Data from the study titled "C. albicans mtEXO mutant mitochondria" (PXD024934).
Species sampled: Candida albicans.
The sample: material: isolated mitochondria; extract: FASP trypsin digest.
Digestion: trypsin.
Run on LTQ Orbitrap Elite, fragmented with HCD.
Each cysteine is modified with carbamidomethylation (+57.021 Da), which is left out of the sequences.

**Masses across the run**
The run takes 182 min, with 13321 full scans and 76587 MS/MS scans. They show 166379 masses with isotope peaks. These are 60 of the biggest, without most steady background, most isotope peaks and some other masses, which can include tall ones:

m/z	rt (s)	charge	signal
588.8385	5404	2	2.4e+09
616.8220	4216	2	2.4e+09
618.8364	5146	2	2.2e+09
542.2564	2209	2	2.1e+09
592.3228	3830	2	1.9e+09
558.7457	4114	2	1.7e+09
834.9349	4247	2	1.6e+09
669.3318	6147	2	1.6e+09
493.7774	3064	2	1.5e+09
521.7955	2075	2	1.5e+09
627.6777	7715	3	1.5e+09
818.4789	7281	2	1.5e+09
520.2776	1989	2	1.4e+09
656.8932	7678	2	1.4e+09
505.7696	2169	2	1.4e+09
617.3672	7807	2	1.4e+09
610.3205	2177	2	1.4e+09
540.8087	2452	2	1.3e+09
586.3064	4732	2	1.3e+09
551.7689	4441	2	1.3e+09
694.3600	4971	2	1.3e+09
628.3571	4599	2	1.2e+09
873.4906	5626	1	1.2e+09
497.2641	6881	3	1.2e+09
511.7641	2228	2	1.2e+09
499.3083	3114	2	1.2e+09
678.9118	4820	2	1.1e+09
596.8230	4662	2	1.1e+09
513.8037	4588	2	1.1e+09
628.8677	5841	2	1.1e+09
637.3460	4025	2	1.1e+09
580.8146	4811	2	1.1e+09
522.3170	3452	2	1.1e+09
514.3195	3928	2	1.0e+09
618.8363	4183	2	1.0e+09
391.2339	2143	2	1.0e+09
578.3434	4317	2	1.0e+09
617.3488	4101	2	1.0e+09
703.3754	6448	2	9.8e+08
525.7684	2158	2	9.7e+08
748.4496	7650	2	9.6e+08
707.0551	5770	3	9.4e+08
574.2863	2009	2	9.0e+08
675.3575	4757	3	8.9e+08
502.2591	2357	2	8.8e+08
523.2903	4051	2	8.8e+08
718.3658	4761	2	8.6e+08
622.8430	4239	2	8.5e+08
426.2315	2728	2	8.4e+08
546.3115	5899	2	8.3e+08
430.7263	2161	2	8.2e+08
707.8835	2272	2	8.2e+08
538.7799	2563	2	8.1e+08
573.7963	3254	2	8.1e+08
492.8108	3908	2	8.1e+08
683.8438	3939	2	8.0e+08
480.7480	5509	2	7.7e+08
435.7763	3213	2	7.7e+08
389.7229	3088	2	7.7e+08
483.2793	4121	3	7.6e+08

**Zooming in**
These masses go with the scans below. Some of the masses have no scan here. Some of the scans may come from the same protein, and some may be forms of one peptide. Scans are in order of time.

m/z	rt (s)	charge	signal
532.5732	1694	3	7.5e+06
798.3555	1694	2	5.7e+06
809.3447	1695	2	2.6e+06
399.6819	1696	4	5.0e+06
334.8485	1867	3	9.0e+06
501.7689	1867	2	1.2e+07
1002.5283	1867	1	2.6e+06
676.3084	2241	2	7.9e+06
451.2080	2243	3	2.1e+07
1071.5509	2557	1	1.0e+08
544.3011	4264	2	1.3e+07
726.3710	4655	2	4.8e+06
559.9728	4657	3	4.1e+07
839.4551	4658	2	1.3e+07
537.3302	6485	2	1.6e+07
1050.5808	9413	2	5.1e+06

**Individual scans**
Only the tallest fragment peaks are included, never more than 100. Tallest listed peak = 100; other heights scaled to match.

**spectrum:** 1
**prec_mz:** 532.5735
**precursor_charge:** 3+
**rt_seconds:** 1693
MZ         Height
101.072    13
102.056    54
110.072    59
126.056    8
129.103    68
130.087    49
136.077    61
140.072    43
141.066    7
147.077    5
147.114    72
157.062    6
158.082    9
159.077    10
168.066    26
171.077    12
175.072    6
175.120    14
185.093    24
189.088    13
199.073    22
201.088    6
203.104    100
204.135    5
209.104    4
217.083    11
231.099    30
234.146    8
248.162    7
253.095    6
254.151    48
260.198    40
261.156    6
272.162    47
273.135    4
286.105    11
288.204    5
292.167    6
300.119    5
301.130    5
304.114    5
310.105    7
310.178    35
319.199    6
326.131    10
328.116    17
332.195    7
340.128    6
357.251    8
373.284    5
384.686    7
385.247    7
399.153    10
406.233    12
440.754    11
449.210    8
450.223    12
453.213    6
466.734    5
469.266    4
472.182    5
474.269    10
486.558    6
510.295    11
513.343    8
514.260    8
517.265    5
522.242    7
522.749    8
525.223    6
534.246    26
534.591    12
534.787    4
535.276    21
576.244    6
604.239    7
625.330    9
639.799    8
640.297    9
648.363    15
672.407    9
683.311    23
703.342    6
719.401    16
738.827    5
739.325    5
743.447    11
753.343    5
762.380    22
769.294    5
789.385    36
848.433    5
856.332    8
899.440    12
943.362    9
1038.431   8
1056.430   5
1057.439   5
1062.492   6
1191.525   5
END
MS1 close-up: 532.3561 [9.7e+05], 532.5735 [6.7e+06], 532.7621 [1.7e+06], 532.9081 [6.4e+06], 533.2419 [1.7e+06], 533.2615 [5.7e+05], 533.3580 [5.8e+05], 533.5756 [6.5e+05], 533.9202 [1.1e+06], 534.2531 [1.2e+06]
Peptide candidates:
  TESSEYHHDSLYK [99%]
Protein: Phospholipid/glycerol acyltransferase domain-containing protein (CAALFM_C209070CA, A0A1D8PIC6)
Assignments:
* 102.06 = immonium E
* 110.07 = immonium H
* 129.10 = y1-H2O
* 130.09 = y1-NH3
* 136.08 = immonium Y
* 147.08 = y2-NH3 2+
* 147.11 = y1
* 203.10 = a2
* 231.10 = b2
* 286.11 = internal ESS-H2O
* 292.17 = y2-H2O
* 300.12 = b3-H2O
* 304.11 = internal ESS
* 310.18 = y2
* 340.13 = internal HDS
* 406.23 = y3-NH3
* 450.22 = y7 2+
* 453.21 = internal HDSL
* 510.30 = y4
* 522.75 = y8-H2O 2+
* 625.33 = y5
* 639.80 = y10 2+
* 640.30 = y10 2+ iso1
* 683.31 = y11 2+
* 738.83 = y12-H2O 2+
* 739.33 = y12-NH3 2+
* 762.38 = y6
* 899.44 = y7
* 1062.49 = y8
Probable co-eluting peptide: ESEALESATK, charge 2, m/z 532.76; its peaks: b2 217.08, y2 248.16, y3 319.20, y5 535.28, y6 648.36, y7 719.40

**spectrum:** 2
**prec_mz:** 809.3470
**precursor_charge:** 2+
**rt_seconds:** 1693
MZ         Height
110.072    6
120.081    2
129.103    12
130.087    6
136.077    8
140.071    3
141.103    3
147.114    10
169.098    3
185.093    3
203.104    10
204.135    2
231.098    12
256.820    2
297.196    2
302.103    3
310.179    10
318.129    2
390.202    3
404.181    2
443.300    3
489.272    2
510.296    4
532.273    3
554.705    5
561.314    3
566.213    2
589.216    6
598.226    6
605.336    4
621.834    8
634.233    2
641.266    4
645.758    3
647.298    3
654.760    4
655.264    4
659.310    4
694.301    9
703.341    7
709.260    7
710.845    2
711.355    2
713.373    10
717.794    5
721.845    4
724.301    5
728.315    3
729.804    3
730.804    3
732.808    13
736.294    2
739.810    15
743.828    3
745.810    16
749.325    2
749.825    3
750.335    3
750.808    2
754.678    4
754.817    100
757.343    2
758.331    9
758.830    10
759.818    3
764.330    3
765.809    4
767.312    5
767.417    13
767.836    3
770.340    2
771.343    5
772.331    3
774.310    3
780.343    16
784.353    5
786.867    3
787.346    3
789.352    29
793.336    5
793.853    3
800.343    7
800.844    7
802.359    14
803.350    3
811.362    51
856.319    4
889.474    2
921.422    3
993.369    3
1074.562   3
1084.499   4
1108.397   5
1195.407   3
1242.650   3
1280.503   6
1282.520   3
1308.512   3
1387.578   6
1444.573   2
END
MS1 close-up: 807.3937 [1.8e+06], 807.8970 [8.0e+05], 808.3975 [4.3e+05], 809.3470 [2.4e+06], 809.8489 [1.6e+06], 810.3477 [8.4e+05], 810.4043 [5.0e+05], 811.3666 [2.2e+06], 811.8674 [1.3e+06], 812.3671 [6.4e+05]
Relative to scan 1, the neutral mass is about 21.98 Da heavier. Shared peaks include that scan's b2, y1, y2 and y4. Moved by the same mass, divided by the ion's charge: that scan's y5 to 647.30, y6 to 784.35, y7 to 921.42, y11 2+ to 694.30.
Peptide candidates:
  TESSEYHHDSLYK with a sodium ion in place of a proton (+21.982 Da); the site is not settled [90%]
Protein: Phospholipid/glycerol acyltransferase domain-containing protein (CAALFM_C209070CA, A0A1D8PIC6)
Assignments:
* 110.07 = immonium H
* 129.10 = y1-H2O
* 130.09 = y1-NH3
* 136.08 = immonium Y
* 147.11 = y1
* 203.10 = a2
* 231.10 = b2
* 310.18 = y2
* 318.13 = b3
* 510.30 = y4
* 554.71 = b9 2+
* 589.22 = b10-H2O 2+
* 598.23 = b10 2+
* 645.76 = b11-H2O 2+
* 647.30 = y5
* 654.76 = b11 2+
* 655.26 = b11 2+ iso1
* 694.30 = y11 2+
* 736.29 = b12 2+
* 749.83 = y12-H2O 2+
* 758.83 = y12 2+
* 784.35 = y6
* 800.34 = parent-H2O 2+
* 800.84 = parent-NH3 2+
* 921.42 = y7
* 1084.50 = y8
* 1108.40 = b9
* 1195.41 = b10
* 1308.51 = b11
* 1387.58 = y11

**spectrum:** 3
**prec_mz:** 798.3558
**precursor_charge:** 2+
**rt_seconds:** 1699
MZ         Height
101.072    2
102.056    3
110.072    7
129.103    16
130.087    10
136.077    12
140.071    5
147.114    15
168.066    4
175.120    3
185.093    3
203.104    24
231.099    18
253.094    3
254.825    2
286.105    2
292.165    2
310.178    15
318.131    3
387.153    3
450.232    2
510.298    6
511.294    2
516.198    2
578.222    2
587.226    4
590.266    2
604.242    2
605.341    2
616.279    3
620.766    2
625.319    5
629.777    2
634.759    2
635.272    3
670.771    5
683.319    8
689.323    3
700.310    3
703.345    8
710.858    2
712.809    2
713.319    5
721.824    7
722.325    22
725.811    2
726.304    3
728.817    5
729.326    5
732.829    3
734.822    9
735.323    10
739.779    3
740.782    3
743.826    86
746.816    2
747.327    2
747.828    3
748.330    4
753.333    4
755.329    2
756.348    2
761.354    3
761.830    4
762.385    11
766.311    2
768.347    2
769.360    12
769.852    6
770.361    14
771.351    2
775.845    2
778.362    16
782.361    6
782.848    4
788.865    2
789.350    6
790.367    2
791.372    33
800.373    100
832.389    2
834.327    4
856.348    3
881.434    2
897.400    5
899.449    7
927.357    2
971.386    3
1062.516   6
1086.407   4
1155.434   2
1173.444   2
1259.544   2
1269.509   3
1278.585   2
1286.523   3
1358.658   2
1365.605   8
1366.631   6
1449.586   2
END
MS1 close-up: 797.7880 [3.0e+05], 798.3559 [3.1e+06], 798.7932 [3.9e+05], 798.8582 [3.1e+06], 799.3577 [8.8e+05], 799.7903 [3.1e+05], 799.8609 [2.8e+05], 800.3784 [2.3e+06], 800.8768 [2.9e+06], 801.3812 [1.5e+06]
The same neutral mass as scan 1, in a different charge state and at about the same time. Recurring here: scan 1's b2, y1, y2, y4, y5, y6, y7 and y11 2+.
Peptide candidates:
  TESSEYHHDSLYK [99%]
Protein: Phospholipid/glycerol acyltransferase domain-containing protein (CAALFM_C209070CA, A0A1D8PIC6)
Assignments:
* 102.06 = immonium E
* 110.07 = immonium H
* 129.10 = y1-H2O
* 130.09 = y1-NH3
* 136.08 = immonium Y
* 147.11 = y1
* 203.10 = a2
* 231.10 = b2
* 292.17 = y2-H2O
* 310.18 = y2
* 318.13 = b3
* 387.15 = b4-H2O
* 510.30 = y4
* 516.20 = b5-H2O
* 578.22 = b10-H2O 2+
* 587.23 = b10 2+
* 625.32 = y5
* 634.76 = b11-H2O 2+
* 683.32 = y11 2+
* 747.83 = y12 2+
* 748.33 = y12 2+ iso1
* 762.39 = y6
* 789.35 = parent-H2O 2+
* 834.33 = b7
* 881.43 = y7-H2O
* 899.45 = y7
* 971.39 = b8
* 1062.52 = y8
* 1086.41 = b9
* 1155.43 = b10-H2O
* 1173.44 = b10
* 1278.59 = y10
* 1286.52 = b11
* 1365.61 = y11
* 1449.59 = b12

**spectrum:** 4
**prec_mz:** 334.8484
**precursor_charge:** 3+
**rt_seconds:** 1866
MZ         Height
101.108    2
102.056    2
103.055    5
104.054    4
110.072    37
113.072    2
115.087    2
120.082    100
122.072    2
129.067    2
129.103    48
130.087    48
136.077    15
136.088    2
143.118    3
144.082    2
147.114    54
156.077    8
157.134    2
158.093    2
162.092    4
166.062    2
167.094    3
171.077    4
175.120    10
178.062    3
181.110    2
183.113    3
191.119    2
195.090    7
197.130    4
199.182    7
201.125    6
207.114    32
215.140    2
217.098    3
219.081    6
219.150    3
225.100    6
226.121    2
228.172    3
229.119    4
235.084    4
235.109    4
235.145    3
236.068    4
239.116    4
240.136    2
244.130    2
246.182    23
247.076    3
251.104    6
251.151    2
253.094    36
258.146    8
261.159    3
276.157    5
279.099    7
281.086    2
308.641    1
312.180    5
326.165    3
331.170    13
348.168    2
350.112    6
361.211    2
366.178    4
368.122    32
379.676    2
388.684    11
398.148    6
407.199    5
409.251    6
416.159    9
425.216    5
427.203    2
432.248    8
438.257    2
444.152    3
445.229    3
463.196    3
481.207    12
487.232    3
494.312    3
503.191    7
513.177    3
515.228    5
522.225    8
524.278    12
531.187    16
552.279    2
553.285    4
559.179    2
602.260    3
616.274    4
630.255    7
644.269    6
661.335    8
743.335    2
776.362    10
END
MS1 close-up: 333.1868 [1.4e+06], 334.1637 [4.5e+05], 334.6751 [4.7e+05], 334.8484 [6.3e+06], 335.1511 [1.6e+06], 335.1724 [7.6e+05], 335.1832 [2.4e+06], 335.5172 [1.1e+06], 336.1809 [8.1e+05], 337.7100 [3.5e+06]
Peptide candidates:
  IIDHDYVK [99%]
Protein: Phospholipid/glycerol acyltransferase domain-containing protein (CAALFM_C209070CA, A0A1D8PIC6)
Assignments:
* 101.11 = immonium K
* 110.07 = immonium H
* 129.10 = y1-H2O
* 130.09 = y1-NH3
* 136.08 = immonium Y
* 147.11 = y1
* 199.18 = a2
* 228.17 = y2-H2O
* 240.14 = b4 2+
* 246.18 = y2
* 331.17 = y5 2+
* 366.18 = internal IDH
* 368.12 = internal DHD
* 379.68 = y6-H2O 2+
* 388.68 = y6 2+
* 409.25 = y3
* 416.16 = internal HDY
* 445.23 = y7 2+
* 481.21 = internal IDHD
* 515.23 = internal HDYV
* 524.28 = y4
* 531.19 = internal DHDY
* 661.34 = y5
* 776.36 = y6

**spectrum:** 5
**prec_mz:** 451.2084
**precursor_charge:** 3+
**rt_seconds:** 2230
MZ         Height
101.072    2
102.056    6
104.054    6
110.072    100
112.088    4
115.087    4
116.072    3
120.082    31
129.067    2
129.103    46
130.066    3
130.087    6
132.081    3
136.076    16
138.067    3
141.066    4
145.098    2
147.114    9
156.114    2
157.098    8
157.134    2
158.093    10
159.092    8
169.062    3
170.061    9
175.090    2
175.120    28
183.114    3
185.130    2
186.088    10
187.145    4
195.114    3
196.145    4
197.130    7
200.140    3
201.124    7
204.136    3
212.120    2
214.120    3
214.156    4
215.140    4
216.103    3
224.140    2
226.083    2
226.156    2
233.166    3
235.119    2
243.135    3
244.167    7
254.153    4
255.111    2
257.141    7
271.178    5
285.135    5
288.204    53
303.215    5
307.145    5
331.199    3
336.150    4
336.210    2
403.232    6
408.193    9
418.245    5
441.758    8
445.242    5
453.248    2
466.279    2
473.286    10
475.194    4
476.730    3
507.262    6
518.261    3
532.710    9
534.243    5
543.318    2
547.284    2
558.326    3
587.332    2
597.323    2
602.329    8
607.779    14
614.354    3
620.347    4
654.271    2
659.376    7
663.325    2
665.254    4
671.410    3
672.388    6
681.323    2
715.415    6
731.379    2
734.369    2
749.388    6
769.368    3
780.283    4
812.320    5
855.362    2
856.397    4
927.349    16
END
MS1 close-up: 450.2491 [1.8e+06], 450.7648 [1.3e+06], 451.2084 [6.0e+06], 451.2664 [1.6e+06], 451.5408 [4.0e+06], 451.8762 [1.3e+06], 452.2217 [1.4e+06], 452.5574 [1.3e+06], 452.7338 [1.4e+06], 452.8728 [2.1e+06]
Peptide candidates:
  HFDRDYDDLR [99%]
Protein: Phospholipid/glycerol acyltransferase domain-containing protein (CAALFM_C209070CA, A0A1D8PIC6)
Assignments:
* 110.07 = immonium H
* 112.09 = immonium R-NH3
* 120.08 = immonium F
* 136.08 = immonium Y
* 158.09 = y1-NH3
* 175.12 = y1
* 257.14 = a2
* 271.18 = y2-NH3
* 285.14 = b2
* 288.20 = y2
* 336.15 = b5 2+
* 403.23 = y3
* 475.19 = b7 2+
* 476.73 = y7 2+
* 518.26 = y4
* 532.71 = b8 2+
* 534.24 = y8 2+
* 607.78 = y9 2+
* 654.27 = b5-NH3
* 681.32 = y5

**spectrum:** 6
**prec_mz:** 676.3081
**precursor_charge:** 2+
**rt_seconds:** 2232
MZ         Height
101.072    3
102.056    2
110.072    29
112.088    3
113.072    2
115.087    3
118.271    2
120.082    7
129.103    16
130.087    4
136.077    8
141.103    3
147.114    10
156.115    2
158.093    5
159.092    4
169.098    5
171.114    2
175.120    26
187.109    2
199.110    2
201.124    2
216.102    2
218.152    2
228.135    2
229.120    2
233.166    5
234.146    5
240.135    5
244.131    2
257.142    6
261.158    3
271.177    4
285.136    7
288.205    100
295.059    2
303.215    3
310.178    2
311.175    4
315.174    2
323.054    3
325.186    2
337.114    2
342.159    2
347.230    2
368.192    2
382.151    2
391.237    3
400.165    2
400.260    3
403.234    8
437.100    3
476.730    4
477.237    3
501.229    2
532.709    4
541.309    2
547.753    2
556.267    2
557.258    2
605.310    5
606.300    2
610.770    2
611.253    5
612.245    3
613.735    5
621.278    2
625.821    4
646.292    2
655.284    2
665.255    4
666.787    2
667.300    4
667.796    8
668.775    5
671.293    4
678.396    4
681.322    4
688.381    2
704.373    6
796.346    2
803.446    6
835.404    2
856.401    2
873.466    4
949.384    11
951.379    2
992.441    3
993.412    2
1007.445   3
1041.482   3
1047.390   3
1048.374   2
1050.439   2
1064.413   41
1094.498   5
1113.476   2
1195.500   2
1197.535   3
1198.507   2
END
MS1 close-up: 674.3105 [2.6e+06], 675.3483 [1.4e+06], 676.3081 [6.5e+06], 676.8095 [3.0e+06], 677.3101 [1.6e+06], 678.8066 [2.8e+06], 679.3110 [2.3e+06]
The same neutral mass as scan 5, in a different charge state and at about the same time. Shared peaks include scan 5's b2, b8 2+, y1, y2, y3, y5 and y7 2+.
Peptide candidates:
  HFDRDYDDLR [99%]
Protein: Phospholipid/glycerol acyltransferase domain-containing protein (CAALFM_C209070CA, A0A1D8PIC6)
Assignments:
* 110.07 = immonium H
* 112.09 = immonium R-NH3
* 120.08 = immonium F
* 136.08 = immonium Y
* 158.09 = y1-NH3
* 175.12 = y1
* 201.12 = internal DL-CO
* 229.12 = internal DL
* 257.14 = a2
* 271.18 = y2-NH3
* 285.14 = b2
* 288.21 = y2
* 382.15 = b3-H2O
* 400.17 = b3
* 403.23 = y3
* 476.73 = y7 2+
* 501.23 = y4-NH3
* 532.71 = b8 2+
* 556.27 = b4
* 667.30 = parent-H2O 2+
* 667.80 = parent-NH3 2+
* 671.29 = b5
* 681.32 = y5
* 796.35 = y6
* 949.38 = b7
* 1047.39 = b8-NH3
* 1064.41 = b8
* 1197.54 = y9-NH3

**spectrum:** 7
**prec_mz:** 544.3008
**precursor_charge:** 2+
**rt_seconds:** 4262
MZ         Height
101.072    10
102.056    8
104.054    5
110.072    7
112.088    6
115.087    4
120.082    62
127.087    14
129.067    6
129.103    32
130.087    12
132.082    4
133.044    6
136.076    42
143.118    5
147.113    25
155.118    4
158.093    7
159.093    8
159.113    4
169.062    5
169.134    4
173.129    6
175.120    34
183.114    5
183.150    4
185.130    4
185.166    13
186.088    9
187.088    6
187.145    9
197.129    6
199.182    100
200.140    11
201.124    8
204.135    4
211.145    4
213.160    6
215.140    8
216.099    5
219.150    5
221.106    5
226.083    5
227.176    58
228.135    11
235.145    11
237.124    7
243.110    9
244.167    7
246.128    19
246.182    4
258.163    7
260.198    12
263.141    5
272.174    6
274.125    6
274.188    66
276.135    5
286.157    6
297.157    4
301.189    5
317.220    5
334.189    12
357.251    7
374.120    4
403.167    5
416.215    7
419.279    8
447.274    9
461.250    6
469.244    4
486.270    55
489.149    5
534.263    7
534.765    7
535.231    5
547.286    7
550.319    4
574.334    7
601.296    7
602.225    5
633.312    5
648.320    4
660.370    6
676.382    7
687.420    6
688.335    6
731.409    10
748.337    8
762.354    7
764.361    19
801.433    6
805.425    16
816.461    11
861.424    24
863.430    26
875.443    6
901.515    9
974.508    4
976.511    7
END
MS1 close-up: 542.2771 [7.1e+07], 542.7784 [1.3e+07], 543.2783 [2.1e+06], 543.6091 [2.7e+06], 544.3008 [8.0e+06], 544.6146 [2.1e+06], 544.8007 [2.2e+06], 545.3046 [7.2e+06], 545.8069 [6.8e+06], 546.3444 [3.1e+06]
Peptide candidates:
  IIIDDEELK [99%]
Protein: Phospholipid/glycerol acyltransferase domain-containing protein (CAALFM_C209070CA, A0A1D8PIC6)
Assignments:
* 102.06 = immonium E
* 129.10 = y1-H2O
* 130.09 = y1-NH3
* 147.11 = y1
* 199.18 = a2
* 227.18 = b2
* 260.20 = y2
* 374.12 = internal DEE
* 489.15 = internal DDEE
* 633.31 = y5
* 748.34 = y6
* 861.42 = y7
* 974.51 = y8
Probable co-eluting peptide: GQGLALSLGDR, charge 2, m/z 543.80; its peaks: y1 175.12, b2 186.09, b3 243.11, y5 547.29, y6 660.37, y7 731.41, y9 901.52

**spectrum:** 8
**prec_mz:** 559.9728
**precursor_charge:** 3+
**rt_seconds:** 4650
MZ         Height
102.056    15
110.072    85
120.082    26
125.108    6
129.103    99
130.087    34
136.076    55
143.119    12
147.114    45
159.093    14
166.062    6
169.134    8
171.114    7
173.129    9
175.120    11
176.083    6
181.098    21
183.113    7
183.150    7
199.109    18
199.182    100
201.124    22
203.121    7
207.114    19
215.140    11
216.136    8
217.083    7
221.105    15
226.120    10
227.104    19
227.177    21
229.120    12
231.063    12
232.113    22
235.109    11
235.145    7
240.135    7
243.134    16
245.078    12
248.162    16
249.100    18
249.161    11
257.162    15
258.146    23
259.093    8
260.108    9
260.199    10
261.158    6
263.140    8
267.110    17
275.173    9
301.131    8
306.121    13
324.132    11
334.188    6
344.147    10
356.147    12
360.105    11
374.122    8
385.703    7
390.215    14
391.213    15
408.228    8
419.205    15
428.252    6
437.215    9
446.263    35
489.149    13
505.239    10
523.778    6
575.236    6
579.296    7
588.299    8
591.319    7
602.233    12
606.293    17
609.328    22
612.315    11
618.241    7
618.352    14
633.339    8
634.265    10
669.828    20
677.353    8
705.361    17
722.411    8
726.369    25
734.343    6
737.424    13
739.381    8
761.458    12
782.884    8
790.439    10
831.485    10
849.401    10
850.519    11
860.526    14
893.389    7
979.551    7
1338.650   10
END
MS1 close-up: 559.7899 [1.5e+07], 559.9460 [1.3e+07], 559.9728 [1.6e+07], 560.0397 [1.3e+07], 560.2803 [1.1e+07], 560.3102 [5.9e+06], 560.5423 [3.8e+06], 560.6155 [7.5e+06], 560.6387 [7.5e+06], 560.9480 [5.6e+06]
Relative to scan 7, this peptide measures about 590.31 Da heavier. The peaks in common include scan 7's b2 and y1. Moved by the same mass: that scan's y6 to 1338.65 (y11 here).
Peptide candidates:
  IIIDDEELKYPTTK [99%]
Protein: Phospholipid/glycerol acyltransferase domain-containing protein (CAALFM_C209070CA, A0A1D8PIC6)
Assignments:
* 102.06 = immonium E
* 129.10 = y1-H2O
* 130.09 = y1-NH3
* 136.08 = immonium Y
* 147.11 = y1
* 199.18 = a2
* 227.18 = b2
* 248.16 = y2
* 344.15 = internal IDD
* 360.11 = internal DDE
* 374.12 = internal DEE
* 428.25 = y4-H2O
* 446.26 = y4
* 489.15 = internal DDEE
* 591.32 = y5-H2O
* 609.33 = y5
* 612.32 = y10 2+
* 669.83 = y11 2+
* 726.37 = y12 2+
* 737.42 = y6
* 979.55 = y8
* 1338.65 = y11

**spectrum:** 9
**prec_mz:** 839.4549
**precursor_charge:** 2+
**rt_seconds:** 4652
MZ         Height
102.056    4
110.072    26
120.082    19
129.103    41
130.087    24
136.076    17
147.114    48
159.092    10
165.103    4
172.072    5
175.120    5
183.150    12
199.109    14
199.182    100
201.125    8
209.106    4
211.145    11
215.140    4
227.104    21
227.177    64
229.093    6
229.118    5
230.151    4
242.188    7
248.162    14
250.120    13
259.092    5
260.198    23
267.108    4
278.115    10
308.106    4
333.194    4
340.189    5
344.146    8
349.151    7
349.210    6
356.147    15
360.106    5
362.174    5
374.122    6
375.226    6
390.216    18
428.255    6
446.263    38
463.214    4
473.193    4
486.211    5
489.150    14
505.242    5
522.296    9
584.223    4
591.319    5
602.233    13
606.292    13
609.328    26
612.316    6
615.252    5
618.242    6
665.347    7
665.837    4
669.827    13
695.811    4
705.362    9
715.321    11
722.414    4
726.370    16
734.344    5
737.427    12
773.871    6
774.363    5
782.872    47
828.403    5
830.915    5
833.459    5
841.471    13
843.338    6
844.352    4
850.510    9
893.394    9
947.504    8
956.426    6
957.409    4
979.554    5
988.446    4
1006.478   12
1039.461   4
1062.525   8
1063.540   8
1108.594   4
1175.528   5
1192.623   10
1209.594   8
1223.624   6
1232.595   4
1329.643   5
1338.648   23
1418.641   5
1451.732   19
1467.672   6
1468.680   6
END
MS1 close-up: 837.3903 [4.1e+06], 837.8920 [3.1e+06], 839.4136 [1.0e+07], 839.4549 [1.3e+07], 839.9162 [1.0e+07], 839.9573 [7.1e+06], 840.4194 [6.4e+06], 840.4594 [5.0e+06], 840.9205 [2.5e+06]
The same neutral mass as scan 8, in a different charge state and at about the same time. Shared peaks include scan 8's y4, y5, y6, y8, y10 2+, y11, y11 2+ and y12 2+.
Peptide candidates:
  IIIDDEELKYPTTK [99%]
Protein: Phospholipid/glycerol acyltransferase domain-containing protein (CAALFM_C209070CA, A0A1D8PIC6)
Assignments:
* 102.06 = immonium E
* 129.10 = y1-H2O
* 130.09 = y1-NH3
* 136.08 = immonium Y
* 147.11 = y1
* 199.11 = internal PT
* 199.18 = a2
* 201.13 = internal ID-CO
* 227.18 = b2
* 229.12 = internal ID
* 230.15 = y2-H2O
* 242.19 = internal LK
* 248.16 = y2
* 259.09 = internal EE
* 344.15 = internal IDD
* 349.21 = y3
* 360.11 = internal DDE
* 362.17 = internal YPT
* 374.12 = internal DEE
* 428.26 = y4-H2O
* 446.26 = y4
* 473.19 = internal IDDE
* 489.15 = internal DDEE
* 591.32 = y5-H2O
* 609.33 = y5
* 612.32 = y10 2+
* 665.35 = b11 2+
* 669.83 = y11 2+
* 726.37 = y12 2+
* 737.43 = y6
* 828.40 = b7
* 850.51 = y7
* 979.55 = y8
* 1108.59 = y9
* 1223.62 = y10
* 1338.65 = y11
* 1451.73 = y12
Probable co-eluting peptide: NYAHENNITVFDIK, charge 2, m/z 839.42; its peaks: y2 260.20, b2 278.12, b3 349.15, y3 375.23, b4 486.21, y4 522.30, b5 615.25, y6 722.41, b7 843.34, b8 956.43, y10 1192.62, b12 1418.64

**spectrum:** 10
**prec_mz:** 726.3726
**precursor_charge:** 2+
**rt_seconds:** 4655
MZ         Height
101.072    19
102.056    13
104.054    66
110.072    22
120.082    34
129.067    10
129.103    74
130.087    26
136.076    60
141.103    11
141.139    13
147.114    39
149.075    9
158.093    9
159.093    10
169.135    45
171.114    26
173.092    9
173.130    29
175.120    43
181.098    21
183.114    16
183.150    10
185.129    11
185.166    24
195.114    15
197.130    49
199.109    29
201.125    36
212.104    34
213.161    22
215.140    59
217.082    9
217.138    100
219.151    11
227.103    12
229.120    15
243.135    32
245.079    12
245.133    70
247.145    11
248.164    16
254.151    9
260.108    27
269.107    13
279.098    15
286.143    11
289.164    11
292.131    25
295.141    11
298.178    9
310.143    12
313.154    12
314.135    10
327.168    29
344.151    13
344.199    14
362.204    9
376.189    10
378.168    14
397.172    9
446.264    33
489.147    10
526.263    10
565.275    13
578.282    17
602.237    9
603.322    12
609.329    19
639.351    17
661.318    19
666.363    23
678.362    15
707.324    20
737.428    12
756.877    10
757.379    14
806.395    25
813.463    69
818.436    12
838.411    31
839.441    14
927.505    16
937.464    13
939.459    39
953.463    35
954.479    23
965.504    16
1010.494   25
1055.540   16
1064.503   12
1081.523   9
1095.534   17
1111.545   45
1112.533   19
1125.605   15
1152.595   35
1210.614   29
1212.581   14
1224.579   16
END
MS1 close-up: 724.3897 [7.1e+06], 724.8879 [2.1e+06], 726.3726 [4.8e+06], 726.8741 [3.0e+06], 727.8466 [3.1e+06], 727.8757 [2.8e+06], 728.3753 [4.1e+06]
Compared with scan 9, the neutral mass is about 226.16 Da lighter. The peaks in common include that scan's y1, y2, y4, y5 and y6. Moved by the same mass: that scan's b7 to 602.24 (b5 here).
Peptide candidates:
  IDDEELKYPTTK [90%]
Protein: Phospholipid/glycerol acyltransferase domain-containing protein (CAALFM_C209070CA, A0A1D8PIC6)
Assignments:
* 102.06 = immonium E
* 129.10 = y1-H2O
* 130.09 = y1-NH3
* 136.08 = immonium Y
* 147.11 = y1
* 201.13 = a2
* 229.12 = b2
* 248.16 = y2
* 344.15 = b3
* 446.26 = y4
* 602.24 = b5
* 603.32 = y10-H2O 2+
* 609.33 = y5
* 661.32 = y11-NH3 2+
* 737.43 = y6

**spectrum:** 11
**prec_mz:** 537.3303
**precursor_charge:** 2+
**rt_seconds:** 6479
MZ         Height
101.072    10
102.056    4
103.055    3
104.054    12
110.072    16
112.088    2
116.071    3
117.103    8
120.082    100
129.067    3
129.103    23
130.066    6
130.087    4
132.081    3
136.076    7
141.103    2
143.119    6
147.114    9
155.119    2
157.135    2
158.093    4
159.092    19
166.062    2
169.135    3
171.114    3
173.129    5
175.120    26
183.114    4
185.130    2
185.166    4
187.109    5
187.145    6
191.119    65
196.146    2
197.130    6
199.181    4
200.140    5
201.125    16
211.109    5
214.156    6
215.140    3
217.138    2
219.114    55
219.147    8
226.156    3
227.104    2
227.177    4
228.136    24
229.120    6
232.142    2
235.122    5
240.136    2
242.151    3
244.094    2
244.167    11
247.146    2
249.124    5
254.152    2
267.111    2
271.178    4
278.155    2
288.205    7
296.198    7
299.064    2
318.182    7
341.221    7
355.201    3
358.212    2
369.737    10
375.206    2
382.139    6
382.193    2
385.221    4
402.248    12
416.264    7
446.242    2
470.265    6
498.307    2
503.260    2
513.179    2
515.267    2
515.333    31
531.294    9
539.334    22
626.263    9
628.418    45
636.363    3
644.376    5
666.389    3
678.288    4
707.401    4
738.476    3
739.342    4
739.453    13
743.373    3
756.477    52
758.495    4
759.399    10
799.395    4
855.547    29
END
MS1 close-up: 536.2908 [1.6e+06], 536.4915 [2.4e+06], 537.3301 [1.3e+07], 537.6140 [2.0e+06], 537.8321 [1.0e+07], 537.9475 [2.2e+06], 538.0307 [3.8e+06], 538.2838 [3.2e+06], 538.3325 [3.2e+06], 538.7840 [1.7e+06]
Peptide candidates:
  AFVQILNIR [99%]
Protein: Phospholipid/glycerol acyltransferase domain-containing protein (CAALFM_C209070CA, A0A1D8PIC6)
Assignments:
* 101.07 = immonium Q
* 112.09 = immonium R-NH3
* 120.08 = immonium F
* 158.09 = y1-NH3
* 175.12 = y1
* 191.12 = a2
* 199.18 = internal IL-CO
* 200.14 = internal VQ-CO
* 214.16 = internal QI-CO
* 219.11 = b2
* 227.18 = internal IL
* 228.14 = internal VQ
* 242.15 = internal QI
* 247.15 = internal FV
* 271.18 = y2-NH3
* 288.21 = y2
* 318.18 = b3
* 341.22 = internal VQI
* 375.21 = internal FVQ
* 385.22 = y3-NH3
* 402.25 = y3
* 446.24 = b4
* 498.31 = y4-NH3
* 515.33 = y4
* 628.42 = y5
* 739.45 = y6-NH3
* 756.48 = y6
* 855.55 = y7
Probable co-eluting peptide: LMHEDILDLDQLR, charge 3, m/z 537.62; its peaks: b3 382.19, y3 416.26, y4 531.29, b5 626.26, y5 644.38, y6 759.40

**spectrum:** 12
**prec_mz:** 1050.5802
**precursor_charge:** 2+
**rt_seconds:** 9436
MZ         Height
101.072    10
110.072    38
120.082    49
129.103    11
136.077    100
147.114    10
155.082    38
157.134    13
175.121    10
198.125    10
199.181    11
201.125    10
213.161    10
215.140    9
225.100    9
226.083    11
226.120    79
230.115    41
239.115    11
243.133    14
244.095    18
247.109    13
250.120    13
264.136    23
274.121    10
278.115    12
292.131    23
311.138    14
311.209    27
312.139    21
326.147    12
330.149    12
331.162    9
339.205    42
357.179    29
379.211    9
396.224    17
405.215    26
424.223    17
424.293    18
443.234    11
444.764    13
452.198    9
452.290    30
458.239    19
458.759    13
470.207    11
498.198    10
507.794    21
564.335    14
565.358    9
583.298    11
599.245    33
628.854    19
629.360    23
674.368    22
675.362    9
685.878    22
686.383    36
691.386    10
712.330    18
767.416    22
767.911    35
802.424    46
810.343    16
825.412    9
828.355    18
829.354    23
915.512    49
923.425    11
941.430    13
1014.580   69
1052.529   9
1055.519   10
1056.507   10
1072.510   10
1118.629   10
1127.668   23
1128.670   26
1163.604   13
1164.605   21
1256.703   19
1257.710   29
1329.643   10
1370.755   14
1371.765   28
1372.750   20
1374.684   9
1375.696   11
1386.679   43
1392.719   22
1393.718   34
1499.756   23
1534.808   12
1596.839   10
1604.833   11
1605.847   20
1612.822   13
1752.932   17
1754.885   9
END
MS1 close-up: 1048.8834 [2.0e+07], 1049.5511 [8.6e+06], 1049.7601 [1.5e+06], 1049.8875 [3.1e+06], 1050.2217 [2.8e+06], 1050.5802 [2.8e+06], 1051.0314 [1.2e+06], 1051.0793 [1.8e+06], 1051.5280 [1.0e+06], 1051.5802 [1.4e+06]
Peptide candidates:
  QYLVSDLYYLNNLQLIK [80%]
Protein: Phospholipid/glycerol acyltransferase domain-containing protein (CAALFM_C209070CA, A0A1D8PIC6), if the peptide is right
Assignments:
* 101.07 = a1
* 129.10 = y1-H2O
* 136.08 = immonium Y
* 147.11 = y1
* 264.14 = a2
* 274.12 = b2-H2O
* 292.13 = b2
* 405.22 = b3
* 1596.84 = y13

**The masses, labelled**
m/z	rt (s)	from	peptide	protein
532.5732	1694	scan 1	TESSEYHHDSLYK	Phospholipid/glycerol acyltransferase domain-containing protein (A0A1D8PIC6)
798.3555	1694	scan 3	TESSEYHHDSLYK	Phospholipid/glycerol acyltransferase domain-containing protein (A0A1D8PIC6)
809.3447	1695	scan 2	TESSEYHHDSLYK + a sodium ion in place of a proton (+21.982 Da) (site open)	Phospholipid/glycerol acyltransferase domain-containing protein (A0A1D8PIC6)
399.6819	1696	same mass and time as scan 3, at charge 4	TESSEYHHDSLYK	Phospholipid/glycerol acyltransferase domain-containing protein (A0A1D8PIC6)
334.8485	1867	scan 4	IIDHDYVK	Phospholipid/glycerol acyltransferase domain-containing protein (A0A1D8PIC6)
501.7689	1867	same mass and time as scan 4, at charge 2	IIDHDYVK	Phospholipid/glycerol acyltransferase domain-containing protein (A0A1D8PIC6)
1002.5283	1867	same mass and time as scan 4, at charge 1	IIDHDYVK	Phospholipid/glycerol acyltransferase domain-containing protein (A0A1D8PIC6)
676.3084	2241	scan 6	HFDRDYDDLR	Phospholipid/glycerol acyltransferase domain-containing protein (A0A1D8PIC6)
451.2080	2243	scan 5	HFDRDYDDLR	Phospholipid/glycerol acyltransferase domain-containing protein (A0A1D8PIC6)
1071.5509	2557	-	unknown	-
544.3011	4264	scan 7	IIIDDEELK	Phospholipid/glycerol acyltransferase domain-containing protein (A0A1D8PIC6)
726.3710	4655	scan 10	IDDEELKYPTTK	Phospholipid/glycerol acyltransferase domain-containing protein (A0A1D8PIC6)
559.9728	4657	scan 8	IIIDDEELKYPTTK	Phospholipid/glycerol acyltransferase domain-containing protein (A0A1D8PIC6)
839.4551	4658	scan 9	IIIDDEELKYPTTK	Phospholipid/glycerol acyltransferase domain-containing protein (A0A1D8PIC6)
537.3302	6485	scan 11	AFVQILNIR	Phospholipid/glycerol acyltransferase domain-containing protein (A0A1D8PIC6)
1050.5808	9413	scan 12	QYLVSDLYYLNNLQLIK (uncertain)	Phospholipid/glycerol acyltransferase domain-containing protein (A0A1D8PIC6), if the peptide is right

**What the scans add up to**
- Scans 1, 2, 3, 4, 5, 6, 7, 8, 9, 10 and 11: 7 peptides of Phospholipid/glycerol acyltransferase domain-containing protein (CAALFM_C209070CA, A0A1D8PIC6). These scans cover residues 615-635, 678-691, 742-750 and 789-798 of its 803 residues. Scan 12 may belong here too.